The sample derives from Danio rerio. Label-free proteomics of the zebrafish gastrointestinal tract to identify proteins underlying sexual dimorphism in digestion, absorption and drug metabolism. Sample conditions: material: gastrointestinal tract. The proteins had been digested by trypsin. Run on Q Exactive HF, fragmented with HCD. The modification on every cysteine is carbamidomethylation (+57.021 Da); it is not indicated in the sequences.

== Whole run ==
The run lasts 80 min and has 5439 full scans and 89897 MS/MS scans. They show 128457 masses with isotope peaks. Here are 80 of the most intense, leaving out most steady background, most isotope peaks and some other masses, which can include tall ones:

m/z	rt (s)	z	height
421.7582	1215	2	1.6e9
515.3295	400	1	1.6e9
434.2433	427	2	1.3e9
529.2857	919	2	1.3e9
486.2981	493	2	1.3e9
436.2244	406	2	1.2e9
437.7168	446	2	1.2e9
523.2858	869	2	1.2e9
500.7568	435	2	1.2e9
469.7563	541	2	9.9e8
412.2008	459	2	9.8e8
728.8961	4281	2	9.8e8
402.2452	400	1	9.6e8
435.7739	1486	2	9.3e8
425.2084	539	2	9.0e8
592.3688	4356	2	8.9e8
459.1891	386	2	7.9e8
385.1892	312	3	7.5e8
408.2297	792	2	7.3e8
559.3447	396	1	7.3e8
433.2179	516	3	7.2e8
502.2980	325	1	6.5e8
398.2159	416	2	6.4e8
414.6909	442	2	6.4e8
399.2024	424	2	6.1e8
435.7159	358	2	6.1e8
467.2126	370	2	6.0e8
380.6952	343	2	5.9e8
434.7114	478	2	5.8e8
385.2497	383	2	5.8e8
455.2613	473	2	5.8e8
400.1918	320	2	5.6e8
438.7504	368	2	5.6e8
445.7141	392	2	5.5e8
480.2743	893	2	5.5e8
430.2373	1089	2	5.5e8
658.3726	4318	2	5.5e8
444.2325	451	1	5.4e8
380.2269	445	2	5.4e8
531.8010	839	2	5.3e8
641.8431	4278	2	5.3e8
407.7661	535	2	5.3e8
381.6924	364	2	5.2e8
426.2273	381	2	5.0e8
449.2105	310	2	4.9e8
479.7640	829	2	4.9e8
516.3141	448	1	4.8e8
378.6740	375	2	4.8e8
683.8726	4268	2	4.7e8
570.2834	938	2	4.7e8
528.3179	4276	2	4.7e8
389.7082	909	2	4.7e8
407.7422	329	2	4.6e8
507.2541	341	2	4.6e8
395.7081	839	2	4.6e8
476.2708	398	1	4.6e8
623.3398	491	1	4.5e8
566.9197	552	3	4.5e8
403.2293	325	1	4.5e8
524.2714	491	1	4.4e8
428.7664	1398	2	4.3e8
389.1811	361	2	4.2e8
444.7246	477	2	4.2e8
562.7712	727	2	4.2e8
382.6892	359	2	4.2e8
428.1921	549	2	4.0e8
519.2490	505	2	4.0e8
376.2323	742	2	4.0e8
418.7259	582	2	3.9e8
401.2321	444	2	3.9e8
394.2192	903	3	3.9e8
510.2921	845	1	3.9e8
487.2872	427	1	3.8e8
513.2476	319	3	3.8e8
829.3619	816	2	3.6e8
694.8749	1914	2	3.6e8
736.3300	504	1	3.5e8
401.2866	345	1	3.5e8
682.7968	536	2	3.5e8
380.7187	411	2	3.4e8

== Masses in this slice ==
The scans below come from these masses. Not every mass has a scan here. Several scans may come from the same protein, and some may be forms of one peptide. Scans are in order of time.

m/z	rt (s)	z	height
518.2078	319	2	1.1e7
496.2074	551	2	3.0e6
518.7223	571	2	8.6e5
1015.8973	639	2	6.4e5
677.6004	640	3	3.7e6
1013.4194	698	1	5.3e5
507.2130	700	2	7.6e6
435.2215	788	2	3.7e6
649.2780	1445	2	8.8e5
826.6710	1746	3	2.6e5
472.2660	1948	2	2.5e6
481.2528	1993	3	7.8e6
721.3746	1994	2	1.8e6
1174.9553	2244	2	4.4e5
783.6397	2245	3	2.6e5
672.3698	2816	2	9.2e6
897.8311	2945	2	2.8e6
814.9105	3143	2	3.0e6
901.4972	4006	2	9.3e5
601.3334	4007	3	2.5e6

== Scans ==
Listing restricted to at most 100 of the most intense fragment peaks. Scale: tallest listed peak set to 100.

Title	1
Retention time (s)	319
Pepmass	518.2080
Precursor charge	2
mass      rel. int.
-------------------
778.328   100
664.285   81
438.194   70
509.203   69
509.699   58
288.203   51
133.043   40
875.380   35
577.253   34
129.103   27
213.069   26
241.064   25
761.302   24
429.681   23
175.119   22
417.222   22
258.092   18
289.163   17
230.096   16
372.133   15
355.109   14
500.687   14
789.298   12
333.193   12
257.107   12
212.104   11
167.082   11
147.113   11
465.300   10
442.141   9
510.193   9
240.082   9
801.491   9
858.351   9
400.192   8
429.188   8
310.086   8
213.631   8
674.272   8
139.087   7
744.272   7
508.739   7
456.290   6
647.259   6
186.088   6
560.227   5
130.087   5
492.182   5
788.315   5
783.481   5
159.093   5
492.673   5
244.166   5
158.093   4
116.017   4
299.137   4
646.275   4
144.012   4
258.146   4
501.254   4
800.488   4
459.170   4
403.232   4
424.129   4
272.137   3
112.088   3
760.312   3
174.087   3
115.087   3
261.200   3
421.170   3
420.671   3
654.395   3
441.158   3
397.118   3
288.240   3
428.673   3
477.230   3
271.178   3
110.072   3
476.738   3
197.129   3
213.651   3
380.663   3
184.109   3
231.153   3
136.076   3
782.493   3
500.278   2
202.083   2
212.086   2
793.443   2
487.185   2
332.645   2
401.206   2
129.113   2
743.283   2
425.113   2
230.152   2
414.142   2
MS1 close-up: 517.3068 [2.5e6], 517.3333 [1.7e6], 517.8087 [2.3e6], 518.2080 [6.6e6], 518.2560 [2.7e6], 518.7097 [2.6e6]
Candidate: CPNSCQNR
Estimated confidence: high
Not ruled out: -
Protein: Tenascin isoform X1 (tnca, A0AB32TRK9)
Fragment matches: immonium R-NH3 = 112.088; immonium R = 129.113; a1 = 133.043; y1-NH3 = 158.093; internal-NS-CO = 174.087; y1 = 175.119; internal-PN-CO = 184.109; internal-NS = 202.083; internal-PN = 212.104; a2 = 230.096; b2-H2O = 240.082; b2 = 258.092; y2-NH3 = 272.137; y2 = 289.163; internal-PNS = 299.137; y5²⁺ = 332.645; b3-NH3 = 355.109; b3 = 372.133; y6-H2O²⁺ = 380.663; y3-NH3 = 400.192; y3 = 417.222; y7-H2O²⁺ = 429.188; y7-NH3²⁺ = 429.681; y7²⁺ = 438.194; b4-H2O = 441.158; b4-NH3 = 442.141; b4 = 459.170; prec-H2O²⁺ = 509.203; prec-NH3²⁺ = 509.699; y4-NH3 = 560.227; y4 = 577.253; y5-H2O = 646.275; y5-NH3 = 647.259; y5 = 664.285; y6-H2O = 760.312; y6-NH3 = 761.302; y6 = 778.328; y7-NH3 = 858.351; y7 = 875.380

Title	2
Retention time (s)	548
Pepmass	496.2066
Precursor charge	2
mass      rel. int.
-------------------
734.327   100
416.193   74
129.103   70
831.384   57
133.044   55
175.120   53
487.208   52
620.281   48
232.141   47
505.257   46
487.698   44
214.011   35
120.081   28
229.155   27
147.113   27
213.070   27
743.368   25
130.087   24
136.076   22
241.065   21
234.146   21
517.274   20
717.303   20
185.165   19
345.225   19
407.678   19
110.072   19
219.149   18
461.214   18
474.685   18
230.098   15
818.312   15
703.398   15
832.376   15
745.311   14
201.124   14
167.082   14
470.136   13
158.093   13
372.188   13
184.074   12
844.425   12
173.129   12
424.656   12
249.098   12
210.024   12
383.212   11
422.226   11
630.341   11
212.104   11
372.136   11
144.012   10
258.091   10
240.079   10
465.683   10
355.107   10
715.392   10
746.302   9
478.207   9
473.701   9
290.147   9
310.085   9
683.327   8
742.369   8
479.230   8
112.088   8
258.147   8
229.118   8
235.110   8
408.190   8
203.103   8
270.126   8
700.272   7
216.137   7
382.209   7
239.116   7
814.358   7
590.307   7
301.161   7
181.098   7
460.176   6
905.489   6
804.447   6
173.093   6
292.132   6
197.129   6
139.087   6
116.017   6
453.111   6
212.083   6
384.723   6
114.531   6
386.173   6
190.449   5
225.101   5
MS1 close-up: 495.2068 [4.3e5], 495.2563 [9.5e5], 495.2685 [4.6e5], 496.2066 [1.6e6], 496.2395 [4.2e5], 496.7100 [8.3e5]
Candidate: CPNDCLGR
Estimated confidence: high
Not ruled out: -
Protein: Tenascin isoform X1 (tnca, A0AB32TRK9)
Fragment matches: immonium R-NH3 = 112.088; a1 = 133.044; y1-NH3 = 158.093; y1 = 175.120; internal-PN = 212.104; a2 = 230.098; y2 = 232.141; b2-H2O = 240.079; b2 = 258.091; y3 = 345.225; b3-NH3 = 355.107; b3 = 372.136; y7-NH3²⁺ = 407.678; y7²⁺ = 416.193; b4-NH3 = 470.136; prec-H2O²⁺ = 487.208; prec-NH3²⁺ = 487.698; y4 = 505.257; y5 = 620.281; y6-NH3 = 717.303; y6 = 734.327; y7-NH3 = 814.358; y7 = 831.384

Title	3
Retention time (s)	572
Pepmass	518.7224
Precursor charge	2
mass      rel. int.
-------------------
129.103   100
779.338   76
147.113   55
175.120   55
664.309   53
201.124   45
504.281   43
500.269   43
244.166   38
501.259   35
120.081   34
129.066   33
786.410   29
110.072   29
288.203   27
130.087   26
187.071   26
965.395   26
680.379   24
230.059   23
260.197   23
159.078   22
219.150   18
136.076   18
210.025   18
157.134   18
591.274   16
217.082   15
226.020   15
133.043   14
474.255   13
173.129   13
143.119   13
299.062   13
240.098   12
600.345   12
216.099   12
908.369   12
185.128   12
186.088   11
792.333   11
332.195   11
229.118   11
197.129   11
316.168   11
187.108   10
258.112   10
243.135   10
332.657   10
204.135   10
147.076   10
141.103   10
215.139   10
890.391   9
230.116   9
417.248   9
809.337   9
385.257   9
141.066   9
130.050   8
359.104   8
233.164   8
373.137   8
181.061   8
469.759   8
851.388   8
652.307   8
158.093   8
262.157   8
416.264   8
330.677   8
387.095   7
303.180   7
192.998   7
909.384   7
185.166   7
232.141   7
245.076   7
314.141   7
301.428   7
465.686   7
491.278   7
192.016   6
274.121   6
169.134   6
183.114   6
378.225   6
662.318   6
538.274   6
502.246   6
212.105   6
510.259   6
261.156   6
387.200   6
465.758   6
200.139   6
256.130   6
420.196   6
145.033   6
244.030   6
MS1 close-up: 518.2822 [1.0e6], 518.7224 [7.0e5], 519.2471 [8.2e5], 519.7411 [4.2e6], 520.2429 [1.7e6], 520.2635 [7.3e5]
Candidate: AGEDCSELR
Estimated confidence: high
Not ruled out: -
Protein: Tenascin isoform X1 (tnca, A0AB32TRK9)
Fragment matches: b2 = 129.066; immonium C(cam) = 133.043; y1-NH3 = 158.093; y1 = 175.120; a3 = 230.116; b3-H2O = 240.098; b3 = 258.112; y2 = 288.203; y5²⁺ = 332.657; b4 = 373.137; y3 = 417.248; y4 = 504.281; y5 = 664.309; y6 = 779.338; y7 = 908.369; y8 = 965.395

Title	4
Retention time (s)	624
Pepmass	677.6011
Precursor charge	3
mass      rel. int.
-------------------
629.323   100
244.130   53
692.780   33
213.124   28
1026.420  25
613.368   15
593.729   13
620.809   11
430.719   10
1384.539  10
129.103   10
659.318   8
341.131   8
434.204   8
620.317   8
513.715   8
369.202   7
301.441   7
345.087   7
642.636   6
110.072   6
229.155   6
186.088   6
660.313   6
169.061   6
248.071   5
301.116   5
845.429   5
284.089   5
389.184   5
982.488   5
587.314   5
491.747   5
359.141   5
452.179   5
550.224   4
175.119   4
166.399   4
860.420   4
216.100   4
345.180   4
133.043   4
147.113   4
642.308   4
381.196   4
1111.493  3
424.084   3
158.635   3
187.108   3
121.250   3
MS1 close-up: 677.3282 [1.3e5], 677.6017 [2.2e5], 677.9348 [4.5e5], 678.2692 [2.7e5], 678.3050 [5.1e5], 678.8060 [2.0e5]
Candidate: GQDCSVPTCPGNCNDHGR
Estimated confidence: fairly high
Not ruled out: -
Protein: Tenascin isoform X1 (tnca, A0AB32TRK9)
Fragment matches: immonium H = 110.072; immonium C(cam) = 133.043; b2-NH3 = 169.061; y1 = 175.119; b2 = 186.088; b3-NH3 = 284.089; b3 = 301.116; internal-PTC-H2O = 341.131; internal-PTC = 359.141; y3 = 369.202; y9²⁺ = 513.715; y10²⁺ = 593.729; y12²⁺ = 692.780; y9 = 1026.420; y12 = 1384.539

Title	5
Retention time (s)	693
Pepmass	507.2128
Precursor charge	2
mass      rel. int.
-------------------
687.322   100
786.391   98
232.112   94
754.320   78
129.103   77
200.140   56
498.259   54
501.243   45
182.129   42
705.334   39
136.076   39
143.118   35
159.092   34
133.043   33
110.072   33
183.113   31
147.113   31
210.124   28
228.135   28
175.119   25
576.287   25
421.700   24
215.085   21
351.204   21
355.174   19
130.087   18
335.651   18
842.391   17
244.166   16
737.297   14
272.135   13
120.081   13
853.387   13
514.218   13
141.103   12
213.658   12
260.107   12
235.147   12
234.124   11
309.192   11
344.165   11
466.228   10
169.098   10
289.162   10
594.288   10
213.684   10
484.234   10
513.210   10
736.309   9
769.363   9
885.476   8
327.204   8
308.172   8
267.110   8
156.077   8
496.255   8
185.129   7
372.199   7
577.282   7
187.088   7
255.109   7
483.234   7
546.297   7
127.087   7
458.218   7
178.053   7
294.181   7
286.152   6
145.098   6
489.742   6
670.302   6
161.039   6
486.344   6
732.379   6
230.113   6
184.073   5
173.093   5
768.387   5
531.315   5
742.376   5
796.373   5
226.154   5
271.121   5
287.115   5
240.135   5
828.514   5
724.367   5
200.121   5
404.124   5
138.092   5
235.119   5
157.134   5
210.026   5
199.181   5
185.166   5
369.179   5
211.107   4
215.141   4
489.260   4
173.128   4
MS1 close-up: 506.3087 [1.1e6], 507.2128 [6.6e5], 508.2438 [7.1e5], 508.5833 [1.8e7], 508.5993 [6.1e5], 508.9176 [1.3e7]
Candidate: CVCQDGFK
Estimated confidence: high
Not ruled out: -
Protein: Tenascin isoform X1 (tnca, A0AB32TRK9)
Fragment matches: immonium F = 120.081; y1-H2O = 129.103; y1-NH3 = 130.087; a1 = 133.043; y1 = 147.113; a2 = 232.112; b2 = 260.107; y2 = 294.181; y3 = 351.204; internal-CQD = 404.124; y4 = 466.228; y5 = 594.288; y6-H2O = 736.309; y6-NH3 = 737.297; y6 = 754.320; y7 = 853.387

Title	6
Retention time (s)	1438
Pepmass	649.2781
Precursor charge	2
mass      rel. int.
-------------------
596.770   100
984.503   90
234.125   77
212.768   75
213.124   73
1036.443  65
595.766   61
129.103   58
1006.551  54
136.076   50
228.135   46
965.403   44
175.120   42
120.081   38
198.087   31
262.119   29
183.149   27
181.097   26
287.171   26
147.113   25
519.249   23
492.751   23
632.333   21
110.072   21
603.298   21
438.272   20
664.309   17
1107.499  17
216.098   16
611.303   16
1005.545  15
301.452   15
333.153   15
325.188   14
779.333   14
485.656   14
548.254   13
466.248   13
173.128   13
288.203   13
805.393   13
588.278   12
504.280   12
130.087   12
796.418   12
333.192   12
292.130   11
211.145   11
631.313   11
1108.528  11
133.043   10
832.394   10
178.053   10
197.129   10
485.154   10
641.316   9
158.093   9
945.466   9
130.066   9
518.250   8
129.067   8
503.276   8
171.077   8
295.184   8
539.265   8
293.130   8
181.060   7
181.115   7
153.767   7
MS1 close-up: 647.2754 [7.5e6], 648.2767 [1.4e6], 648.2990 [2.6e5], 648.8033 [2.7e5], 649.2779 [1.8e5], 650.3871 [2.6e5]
Relative to scan 3, the neutral mass is about 261.11 Da heavier. Recurring here: that scan's y1, y2, y4, y5, y6 and y8.
Candidate: NFAGEDCSELR
Estimated confidence: high
Not ruled out: -
Protein: Tenascin isoform X1 (tnca, A0AB32TRK9)
Fragment matches: immonium F = 120.081; immonium C(cam) = 133.043; y1-NH3 = 158.093; y1 = 175.120; a2 = 234.125; b2 = 262.119; y2 = 288.203; b3 = 333.153; y4 = 504.280; y5 = 664.309; y6 = 779.333; y8 = 965.403; y9 = 1036.443

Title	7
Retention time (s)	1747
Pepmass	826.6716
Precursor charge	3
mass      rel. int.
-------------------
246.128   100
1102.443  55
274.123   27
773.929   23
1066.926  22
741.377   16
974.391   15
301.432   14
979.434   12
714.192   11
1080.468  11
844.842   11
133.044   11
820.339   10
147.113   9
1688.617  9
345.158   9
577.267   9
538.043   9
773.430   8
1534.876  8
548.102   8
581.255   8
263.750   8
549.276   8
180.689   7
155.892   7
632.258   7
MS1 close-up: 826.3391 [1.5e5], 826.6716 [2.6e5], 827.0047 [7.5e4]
Candidate: CIAGQCVCDEGFTGEDCSQRK with an M+1 precursor
Estimated confidence: fairly high
Not ruled out: -
Protein: Tenascin isoform X1 (tnca, A0AB32TRK9)
Fragment matches: a1 = 133.044; y1 = 147.113; a2 = 246.128; b2 = 274.123; b3 = 345.158; prec-H2O³⁺ = 820.339; y14²⁺ = 844.842; y16²⁺ = 974.391; y8 = 979.434; y18²⁺ = 1066.926; y9 = 1080.468; y19²⁺ = 1102.443

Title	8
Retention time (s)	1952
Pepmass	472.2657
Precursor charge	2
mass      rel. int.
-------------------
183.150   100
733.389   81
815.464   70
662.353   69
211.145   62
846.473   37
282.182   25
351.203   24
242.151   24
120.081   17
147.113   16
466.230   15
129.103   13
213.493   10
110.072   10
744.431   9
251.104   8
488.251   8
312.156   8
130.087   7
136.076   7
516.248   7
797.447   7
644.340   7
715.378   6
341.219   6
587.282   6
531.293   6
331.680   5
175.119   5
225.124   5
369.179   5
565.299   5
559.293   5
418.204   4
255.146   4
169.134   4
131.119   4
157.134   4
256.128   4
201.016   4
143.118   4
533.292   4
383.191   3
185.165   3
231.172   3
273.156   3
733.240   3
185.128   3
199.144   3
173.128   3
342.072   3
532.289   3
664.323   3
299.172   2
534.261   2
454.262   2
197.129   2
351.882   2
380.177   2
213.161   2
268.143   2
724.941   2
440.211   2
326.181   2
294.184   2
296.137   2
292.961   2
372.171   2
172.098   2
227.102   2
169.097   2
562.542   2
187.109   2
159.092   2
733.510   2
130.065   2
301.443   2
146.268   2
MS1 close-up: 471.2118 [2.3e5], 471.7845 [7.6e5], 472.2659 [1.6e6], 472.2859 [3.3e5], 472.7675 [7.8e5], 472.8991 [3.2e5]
Candidate: PLAPVDGFK
Estimated confidence: high
Not ruled out: -
Protein: Tenascin isoform X1 (tnca, A0AB32TRK9)
Fragment matches: immonium F = 120.081; y1-H2O = 129.103; y1-NH3 = 130.087; y1 = 147.113; internal-LA-CO = 157.134; internal-AP = 169.097; internal-PV-CO = 169.134; a2 = 183.150; internal-LA = 185.128; internal-PV = 197.129; b2 = 211.145; b3 = 282.182; y2 = 294.184; internal-PVD = 312.156; y6²⁺ = 331.680; y3 = 351.203; internal-PVDG = 369.179; internal-APVD = 383.191; y4 = 466.230; internal-PVDGF = 516.248; y5 = 565.299; y6-H2O = 644.340; y6 = 662.353; y7-H2O = 715.378; y7 = 733.389; y8 = 846.473

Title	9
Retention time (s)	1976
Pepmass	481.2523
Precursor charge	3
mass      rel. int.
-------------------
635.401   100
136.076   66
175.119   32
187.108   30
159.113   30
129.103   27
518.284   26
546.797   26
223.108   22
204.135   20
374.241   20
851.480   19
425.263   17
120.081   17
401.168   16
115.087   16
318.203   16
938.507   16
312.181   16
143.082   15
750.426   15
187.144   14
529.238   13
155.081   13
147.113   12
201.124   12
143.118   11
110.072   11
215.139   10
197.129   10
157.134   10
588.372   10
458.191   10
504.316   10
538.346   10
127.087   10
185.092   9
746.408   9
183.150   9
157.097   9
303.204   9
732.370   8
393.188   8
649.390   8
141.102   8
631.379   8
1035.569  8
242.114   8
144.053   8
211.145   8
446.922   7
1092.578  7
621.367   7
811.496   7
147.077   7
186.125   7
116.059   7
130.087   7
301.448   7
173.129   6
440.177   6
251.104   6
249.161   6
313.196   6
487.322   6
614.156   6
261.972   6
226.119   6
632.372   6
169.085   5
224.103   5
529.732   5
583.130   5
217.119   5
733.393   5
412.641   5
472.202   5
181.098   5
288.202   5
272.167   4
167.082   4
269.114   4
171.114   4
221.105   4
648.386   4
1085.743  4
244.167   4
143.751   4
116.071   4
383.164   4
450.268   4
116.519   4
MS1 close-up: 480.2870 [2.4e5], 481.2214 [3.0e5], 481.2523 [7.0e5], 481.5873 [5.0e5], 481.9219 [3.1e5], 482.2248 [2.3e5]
Candidate: VSYGPSTDPLIHR
Estimated confidence: high
Not ruled out: -
Protein: Tenascin isoform X1 (tnca, A0AB32TRK9)
Fragment matches: immonium H = 110.072; internal-GP-CO = 127.087; immonium Y = 136.076; internal-GP = 155.081; internal-PS-CO = 157.097; a2 = 159.113; internal-PS-H2O = 167.082; y1 = 175.119; internal-PL-CO = 183.150; internal-PS = 185.092; b2 = 187.108; internal-PL = 211.145; internal-SY-CO = 223.108; internal-GPS-H2O = 224.103; internal-GPS = 242.114; internal-SY = 251.104; y2 = 312.181; y5²⁺ = 318.203; internal-PSTD = 401.168; y3 = 425.263; y9²⁺ = 518.284; y4 = 538.346; y10²⁺ = 546.797; y5 = 635.401; y6 = 750.426; y7 = 851.480; y8 = 938.507; y9 = 1035.569; y10 = 1092.578

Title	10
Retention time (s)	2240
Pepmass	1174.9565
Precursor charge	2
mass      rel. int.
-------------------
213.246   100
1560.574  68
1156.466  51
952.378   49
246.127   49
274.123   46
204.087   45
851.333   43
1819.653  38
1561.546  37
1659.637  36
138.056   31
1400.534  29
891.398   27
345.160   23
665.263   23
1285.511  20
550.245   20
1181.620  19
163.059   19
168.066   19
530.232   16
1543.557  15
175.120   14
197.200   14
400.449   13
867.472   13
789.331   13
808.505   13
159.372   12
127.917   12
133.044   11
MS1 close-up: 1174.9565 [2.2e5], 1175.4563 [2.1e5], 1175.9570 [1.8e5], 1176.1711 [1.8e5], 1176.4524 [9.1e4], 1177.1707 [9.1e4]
Candidate: CIAGQCVCDEGFTGEDCSQR
Estimated confidence: high
Not ruled out: -
Protein: Tenascin isoform X1 (tnca, A0AB32TRK9)
Fragment matches: a1 = 133.044; y1 = 175.120; a2 = 246.127; b2 = 274.123; b3 = 345.160; b5 = 530.232; y4 = 550.245; y5 = 665.263; b7 = 789.331; y7 = 851.333; y8 = 952.378; y10 = 1156.466; y11 = 1285.511; y12 = 1400.534; y13-NH3 = 1543.557; y13 = 1560.574; y14 = 1659.637; y15 = 1819.653

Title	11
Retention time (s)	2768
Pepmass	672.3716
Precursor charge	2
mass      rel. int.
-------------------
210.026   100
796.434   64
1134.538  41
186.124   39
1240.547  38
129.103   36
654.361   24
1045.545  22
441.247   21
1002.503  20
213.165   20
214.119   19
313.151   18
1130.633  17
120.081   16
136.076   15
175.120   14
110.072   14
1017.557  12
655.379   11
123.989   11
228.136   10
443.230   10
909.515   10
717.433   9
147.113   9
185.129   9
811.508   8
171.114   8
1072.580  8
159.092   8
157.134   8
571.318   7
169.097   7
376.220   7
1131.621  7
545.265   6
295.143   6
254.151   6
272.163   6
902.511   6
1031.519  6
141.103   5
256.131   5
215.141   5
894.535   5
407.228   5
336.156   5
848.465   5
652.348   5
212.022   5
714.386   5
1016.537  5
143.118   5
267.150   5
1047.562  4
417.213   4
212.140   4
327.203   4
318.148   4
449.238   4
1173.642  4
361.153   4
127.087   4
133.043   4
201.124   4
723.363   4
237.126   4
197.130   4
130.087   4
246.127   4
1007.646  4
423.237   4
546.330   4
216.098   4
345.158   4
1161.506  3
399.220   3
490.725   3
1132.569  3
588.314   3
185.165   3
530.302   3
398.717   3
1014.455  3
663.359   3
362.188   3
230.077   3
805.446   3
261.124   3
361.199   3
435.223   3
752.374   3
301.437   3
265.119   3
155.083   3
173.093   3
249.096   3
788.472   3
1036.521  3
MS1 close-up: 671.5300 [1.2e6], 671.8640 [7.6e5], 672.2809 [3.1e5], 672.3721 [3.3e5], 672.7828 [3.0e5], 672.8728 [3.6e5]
Candidate: VATYLPQPEGLR
Estimated confidence: high
Not ruled out: -
Protein: Tenascin isoform X1 (tnca, A0AB32TRK9)
Fragment matches: immonium Y = 136.076; a2 = 143.118; b2 = 171.114; y1 = 175.120; b3-H2O = 254.151; b3 = 272.163; y7²⁺ = 398.717; y7²⁺ isotope = 399.220; a4 = 407.228; b4-H2O = 417.213; b4 = 435.223; b5-H2O = 530.302; y5 = 571.318; prec-H2O²⁺ = 663.359; y7 = 796.434; y8 = 909.515; y9 = 1072.580; y10 = 1173.642

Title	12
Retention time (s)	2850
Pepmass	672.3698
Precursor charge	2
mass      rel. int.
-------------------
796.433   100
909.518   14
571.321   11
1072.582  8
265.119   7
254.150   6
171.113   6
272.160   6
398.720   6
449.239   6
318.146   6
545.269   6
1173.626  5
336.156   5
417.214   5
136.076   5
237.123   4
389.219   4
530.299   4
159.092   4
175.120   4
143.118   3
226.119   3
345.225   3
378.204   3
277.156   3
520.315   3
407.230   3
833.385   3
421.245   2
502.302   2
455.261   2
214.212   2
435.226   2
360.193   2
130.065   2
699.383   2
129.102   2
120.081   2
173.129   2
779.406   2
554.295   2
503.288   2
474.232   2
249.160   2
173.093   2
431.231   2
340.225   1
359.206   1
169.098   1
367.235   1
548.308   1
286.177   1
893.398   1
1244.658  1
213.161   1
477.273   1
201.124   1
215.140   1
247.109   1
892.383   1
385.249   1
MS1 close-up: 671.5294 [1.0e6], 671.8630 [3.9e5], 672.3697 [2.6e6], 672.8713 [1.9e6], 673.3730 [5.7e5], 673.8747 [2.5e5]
The same precursor as scan 11. Shared peaks include that scan's b4, y1, y5, y7, y7²⁺, y8, y9 and y10.
Candidate: VATYLPQPEGLR
Estimated confidence: high
Not ruled out: -
Protein: Tenascin isoform X1 (tnca, A0AB32TRK9)
Fragment matches: immonium Y = 136.076; a2 = 143.118; b2 = 171.113; internal-AT = 173.093; y1 = 175.120; internal-PQ = 226.119; internal-TY-CO = 237.123; internal-TY-H2O = 247.109; internal-YL-CO = 249.160; b3-H2O = 254.150; internal-TY = 265.119; b3 = 272.160; internal-YL = 277.156; internal-ATY-H2O = 318.146; internal-ATY = 336.156; y3 = 345.225; internal-TYL-H2O = 360.193; internal-TYL = 378.204; y7²⁺ = 398.720; a4 = 407.230; b4-H2O = 417.214; b4 = 435.226; internal-ATYL = 449.239; y8²⁺ = 455.261; a5 = 520.315; b5-H2O = 530.299; b5 = 548.308; y5-NH3 = 554.295; y5 = 571.321; y6 = 699.383; y7-NH3 = 779.406; y7 = 796.433; y8 = 909.518; y9 = 1072.582; y10 = 1173.626; y11 = 1244.658

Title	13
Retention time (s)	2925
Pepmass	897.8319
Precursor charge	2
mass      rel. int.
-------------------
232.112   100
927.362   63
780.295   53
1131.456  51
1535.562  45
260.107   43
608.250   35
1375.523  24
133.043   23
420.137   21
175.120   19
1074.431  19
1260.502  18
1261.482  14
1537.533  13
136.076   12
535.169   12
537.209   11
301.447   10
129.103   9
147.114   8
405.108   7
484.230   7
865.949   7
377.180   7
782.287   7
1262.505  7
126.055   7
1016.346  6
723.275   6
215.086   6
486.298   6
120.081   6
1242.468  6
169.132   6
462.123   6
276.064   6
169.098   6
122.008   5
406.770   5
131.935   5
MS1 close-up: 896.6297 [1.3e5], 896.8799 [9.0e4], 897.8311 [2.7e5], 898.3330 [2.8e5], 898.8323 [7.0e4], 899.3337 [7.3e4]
Candidate: CVCDEGFFGDACSDR
Estimated confidence: high
Not ruled out: -
Protein: Tenascin isoform X1 (tnca, A0AB32TRK9)
Fragment matches: immonium F = 120.081; a1 = 133.043; y1 = 175.120; a2 = 232.112; b2 = 260.107; internal-CD = 276.064; y3 = 377.180; internal-CDE = 405.108; b3 = 420.137; b4 = 535.169; y4 = 537.209; y5 = 608.250; y6 = 723.275; y7 = 780.295; y8 = 927.362; y9 = 1074.431; y10 = 1131.456; y11 = 1260.502; y12 = 1375.523; y13 = 1535.562

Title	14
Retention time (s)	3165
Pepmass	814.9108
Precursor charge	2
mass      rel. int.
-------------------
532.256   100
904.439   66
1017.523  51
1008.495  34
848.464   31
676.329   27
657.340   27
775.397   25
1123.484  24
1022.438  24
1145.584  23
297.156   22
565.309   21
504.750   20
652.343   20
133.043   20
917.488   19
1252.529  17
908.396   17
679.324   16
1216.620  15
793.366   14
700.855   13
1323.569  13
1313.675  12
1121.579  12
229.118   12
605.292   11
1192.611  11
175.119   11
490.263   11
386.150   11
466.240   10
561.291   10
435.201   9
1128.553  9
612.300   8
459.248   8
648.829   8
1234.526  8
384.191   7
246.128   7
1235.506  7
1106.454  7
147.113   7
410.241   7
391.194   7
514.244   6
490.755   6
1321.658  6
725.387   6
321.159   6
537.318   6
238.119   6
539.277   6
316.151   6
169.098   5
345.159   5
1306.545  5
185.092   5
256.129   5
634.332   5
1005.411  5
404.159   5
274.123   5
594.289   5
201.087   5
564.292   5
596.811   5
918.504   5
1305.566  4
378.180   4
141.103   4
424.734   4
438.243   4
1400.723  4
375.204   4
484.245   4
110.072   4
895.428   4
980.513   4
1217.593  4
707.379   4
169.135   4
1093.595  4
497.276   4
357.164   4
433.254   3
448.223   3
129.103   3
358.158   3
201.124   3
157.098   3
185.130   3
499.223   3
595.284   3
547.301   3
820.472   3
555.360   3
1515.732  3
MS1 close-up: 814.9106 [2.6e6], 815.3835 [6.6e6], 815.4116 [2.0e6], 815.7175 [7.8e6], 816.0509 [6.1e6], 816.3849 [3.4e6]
Candidate: IDSPAQIEVADVTDR
Estimated confidence: high
Not ruled out: -
Protein: Tenascin isoform X1 (tnca, A0AB32TRK9)
Fragment matches: y1 = 175.119; a2 = 201.124; b2 = 229.118; internal-SPA-H2O = 238.119; internal-SPA = 256.129; internal-PAQ = 297.156; b3 = 316.151; internal-SPAQ = 384.191; y3 = 391.194; internal-PAQI = 410.241; b5 = 484.245; y4 = 490.263; y10-H2O²⁺ = 564.292; b6-H2O = 594.289; y5 = 605.292; b6 = 612.300; y12-NH3²⁺ = 648.829; y12²⁺ = 657.340; y6 = 676.329; y13²⁺ = 700.855; b7-H2O = 707.379; b7 = 725.387; y7 = 775.397; y8 = 904.439; y9 = 1017.523; y10-NH3 = 1128.553; y10 = 1145.584; y11 = 1216.620; y12 = 1313.675; b13-H2O = 1321.658; y14 = 1515.732

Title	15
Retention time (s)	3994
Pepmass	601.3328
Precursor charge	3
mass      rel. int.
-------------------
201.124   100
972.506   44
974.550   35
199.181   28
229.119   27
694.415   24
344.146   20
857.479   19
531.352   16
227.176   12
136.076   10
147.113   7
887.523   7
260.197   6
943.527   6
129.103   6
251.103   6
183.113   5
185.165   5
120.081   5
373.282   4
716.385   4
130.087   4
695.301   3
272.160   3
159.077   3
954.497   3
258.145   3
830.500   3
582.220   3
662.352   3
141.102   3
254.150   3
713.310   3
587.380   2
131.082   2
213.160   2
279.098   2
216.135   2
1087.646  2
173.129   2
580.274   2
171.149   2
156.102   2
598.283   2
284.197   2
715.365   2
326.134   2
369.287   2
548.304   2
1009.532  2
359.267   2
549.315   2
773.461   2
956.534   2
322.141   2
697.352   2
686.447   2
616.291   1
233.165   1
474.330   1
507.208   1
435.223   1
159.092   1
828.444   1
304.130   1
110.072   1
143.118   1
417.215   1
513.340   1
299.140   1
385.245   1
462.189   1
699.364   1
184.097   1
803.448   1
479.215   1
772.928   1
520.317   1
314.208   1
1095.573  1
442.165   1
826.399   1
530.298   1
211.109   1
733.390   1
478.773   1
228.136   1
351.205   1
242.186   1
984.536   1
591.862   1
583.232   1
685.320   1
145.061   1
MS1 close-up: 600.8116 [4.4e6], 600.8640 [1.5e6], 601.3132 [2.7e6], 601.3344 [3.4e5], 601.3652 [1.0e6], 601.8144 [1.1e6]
Against scan 8, the neutral mass is about 858.46 Da heavier. The peaks in common include scan 8's y1, y3, y6 and y7.
Candidate: SAVISWSKPLAPVDGFK
Estimated confidence: fairly high
Not ruled out: -
Protein: Tenascin isoform X1 (tnca, A0AB32TRK9)
Fragment matches: immonium F = 120.081; y1-H2O = 129.103; y1-NH3 = 130.087; a2 = 131.082; y1 = 147.113; b2 = 159.077; immonium W = 159.092; b3 = 258.145; y3 = 351.205; y6 = 662.352; y13²⁺ = 716.385; y7 = 733.390; y14²⁺ = 772.928; b16²⁺ = 828.444; y9 = 943.527

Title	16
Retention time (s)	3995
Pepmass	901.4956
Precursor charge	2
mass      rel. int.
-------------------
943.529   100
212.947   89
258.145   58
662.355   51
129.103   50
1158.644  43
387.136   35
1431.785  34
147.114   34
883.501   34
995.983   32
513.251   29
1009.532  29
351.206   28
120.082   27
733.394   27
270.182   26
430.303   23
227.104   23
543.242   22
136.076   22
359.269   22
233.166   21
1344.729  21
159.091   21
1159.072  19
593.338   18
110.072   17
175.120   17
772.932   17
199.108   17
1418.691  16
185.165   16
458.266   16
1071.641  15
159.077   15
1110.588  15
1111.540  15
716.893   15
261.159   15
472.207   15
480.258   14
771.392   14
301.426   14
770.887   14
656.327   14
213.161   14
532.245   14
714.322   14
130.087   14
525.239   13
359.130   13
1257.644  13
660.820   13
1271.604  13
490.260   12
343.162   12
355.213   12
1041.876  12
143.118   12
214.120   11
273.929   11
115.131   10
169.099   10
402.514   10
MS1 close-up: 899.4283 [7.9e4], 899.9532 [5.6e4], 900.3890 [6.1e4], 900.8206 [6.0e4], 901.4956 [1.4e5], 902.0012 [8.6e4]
Same neutral mass as scan 15, at another charge and at about the same time. The peaks in common include scan 15's b2, b3, y1, y3, y6, y7, y9 and y14²⁺.
Candidate: SAVISWSKPLAPVDGFK
Estimated confidence: high
Not ruled out: -
Protein: Tenascin isoform X1 (tnca, A0AB32TRK9)
Fragment matches: immonium F = 120.082; y1-H2O = 129.103; y1-NH3 = 130.087; y1 = 147.114; b2 = 159.077; immonium W = 159.091; b3 = 258.145; y3 = 351.206; b5 = 458.266; y6 = 662.355; y7 = 733.394; y14²⁺ = 772.932; y9 = 943.529; y10 = 1071.641; y11 = 1158.644; y12 = 1344.729; y13 = 1431.785

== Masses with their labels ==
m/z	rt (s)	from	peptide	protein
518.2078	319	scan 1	CPNSCQNR	tnca
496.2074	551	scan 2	CPNDCLGR	tnca
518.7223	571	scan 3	AGEDCSELR	tnca
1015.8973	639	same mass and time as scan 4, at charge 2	GQDCSVPTCPGNCNDHGR	tnca
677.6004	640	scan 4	GQDCSVPTCPGNCNDHGR	tnca
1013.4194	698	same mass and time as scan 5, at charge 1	CVCQDGFK	tnca
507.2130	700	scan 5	CVCQDGFK	tnca
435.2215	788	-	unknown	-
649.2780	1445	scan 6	NFAGEDCSELR	tnca
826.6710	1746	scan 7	CIAGQCVCDEGFTGEDCSQRK with an M+1 precursor	tnca
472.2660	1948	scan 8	PLAPVDGFK	tnca
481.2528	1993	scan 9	VSYGPSTDPLIHR	tnca
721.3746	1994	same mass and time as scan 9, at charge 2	VSYGPSTDPLIHR	tnca
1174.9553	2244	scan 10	CIAGQCVCDEGFTGEDCSQR	tnca
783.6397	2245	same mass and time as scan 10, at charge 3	CIAGQCVCDEGFTGEDCSQR	tnca
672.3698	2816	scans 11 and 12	VATYLPQPEGLR	tnca
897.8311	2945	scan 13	CVCDEGFFGDACSDR	tnca
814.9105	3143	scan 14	IDSPAQIEVADVTDR	tnca
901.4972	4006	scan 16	SAVISWSKPLAPVDGFK	tnca
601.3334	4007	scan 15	SAVISWSKPLAPVDGFK	tnca

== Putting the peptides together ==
- Scans 1, 2, 3, 4, 5, 6, 7, 8, 9, 10, 11, 12, 13, 14, 15 and 16: 14 peptides of Tenascin isoform X1 (tnca, A0AB32TRK9). These scans cover residues 459-477, 480-508, 516-541, 547-561, 677-688 and 771-815 of its 2336 residues.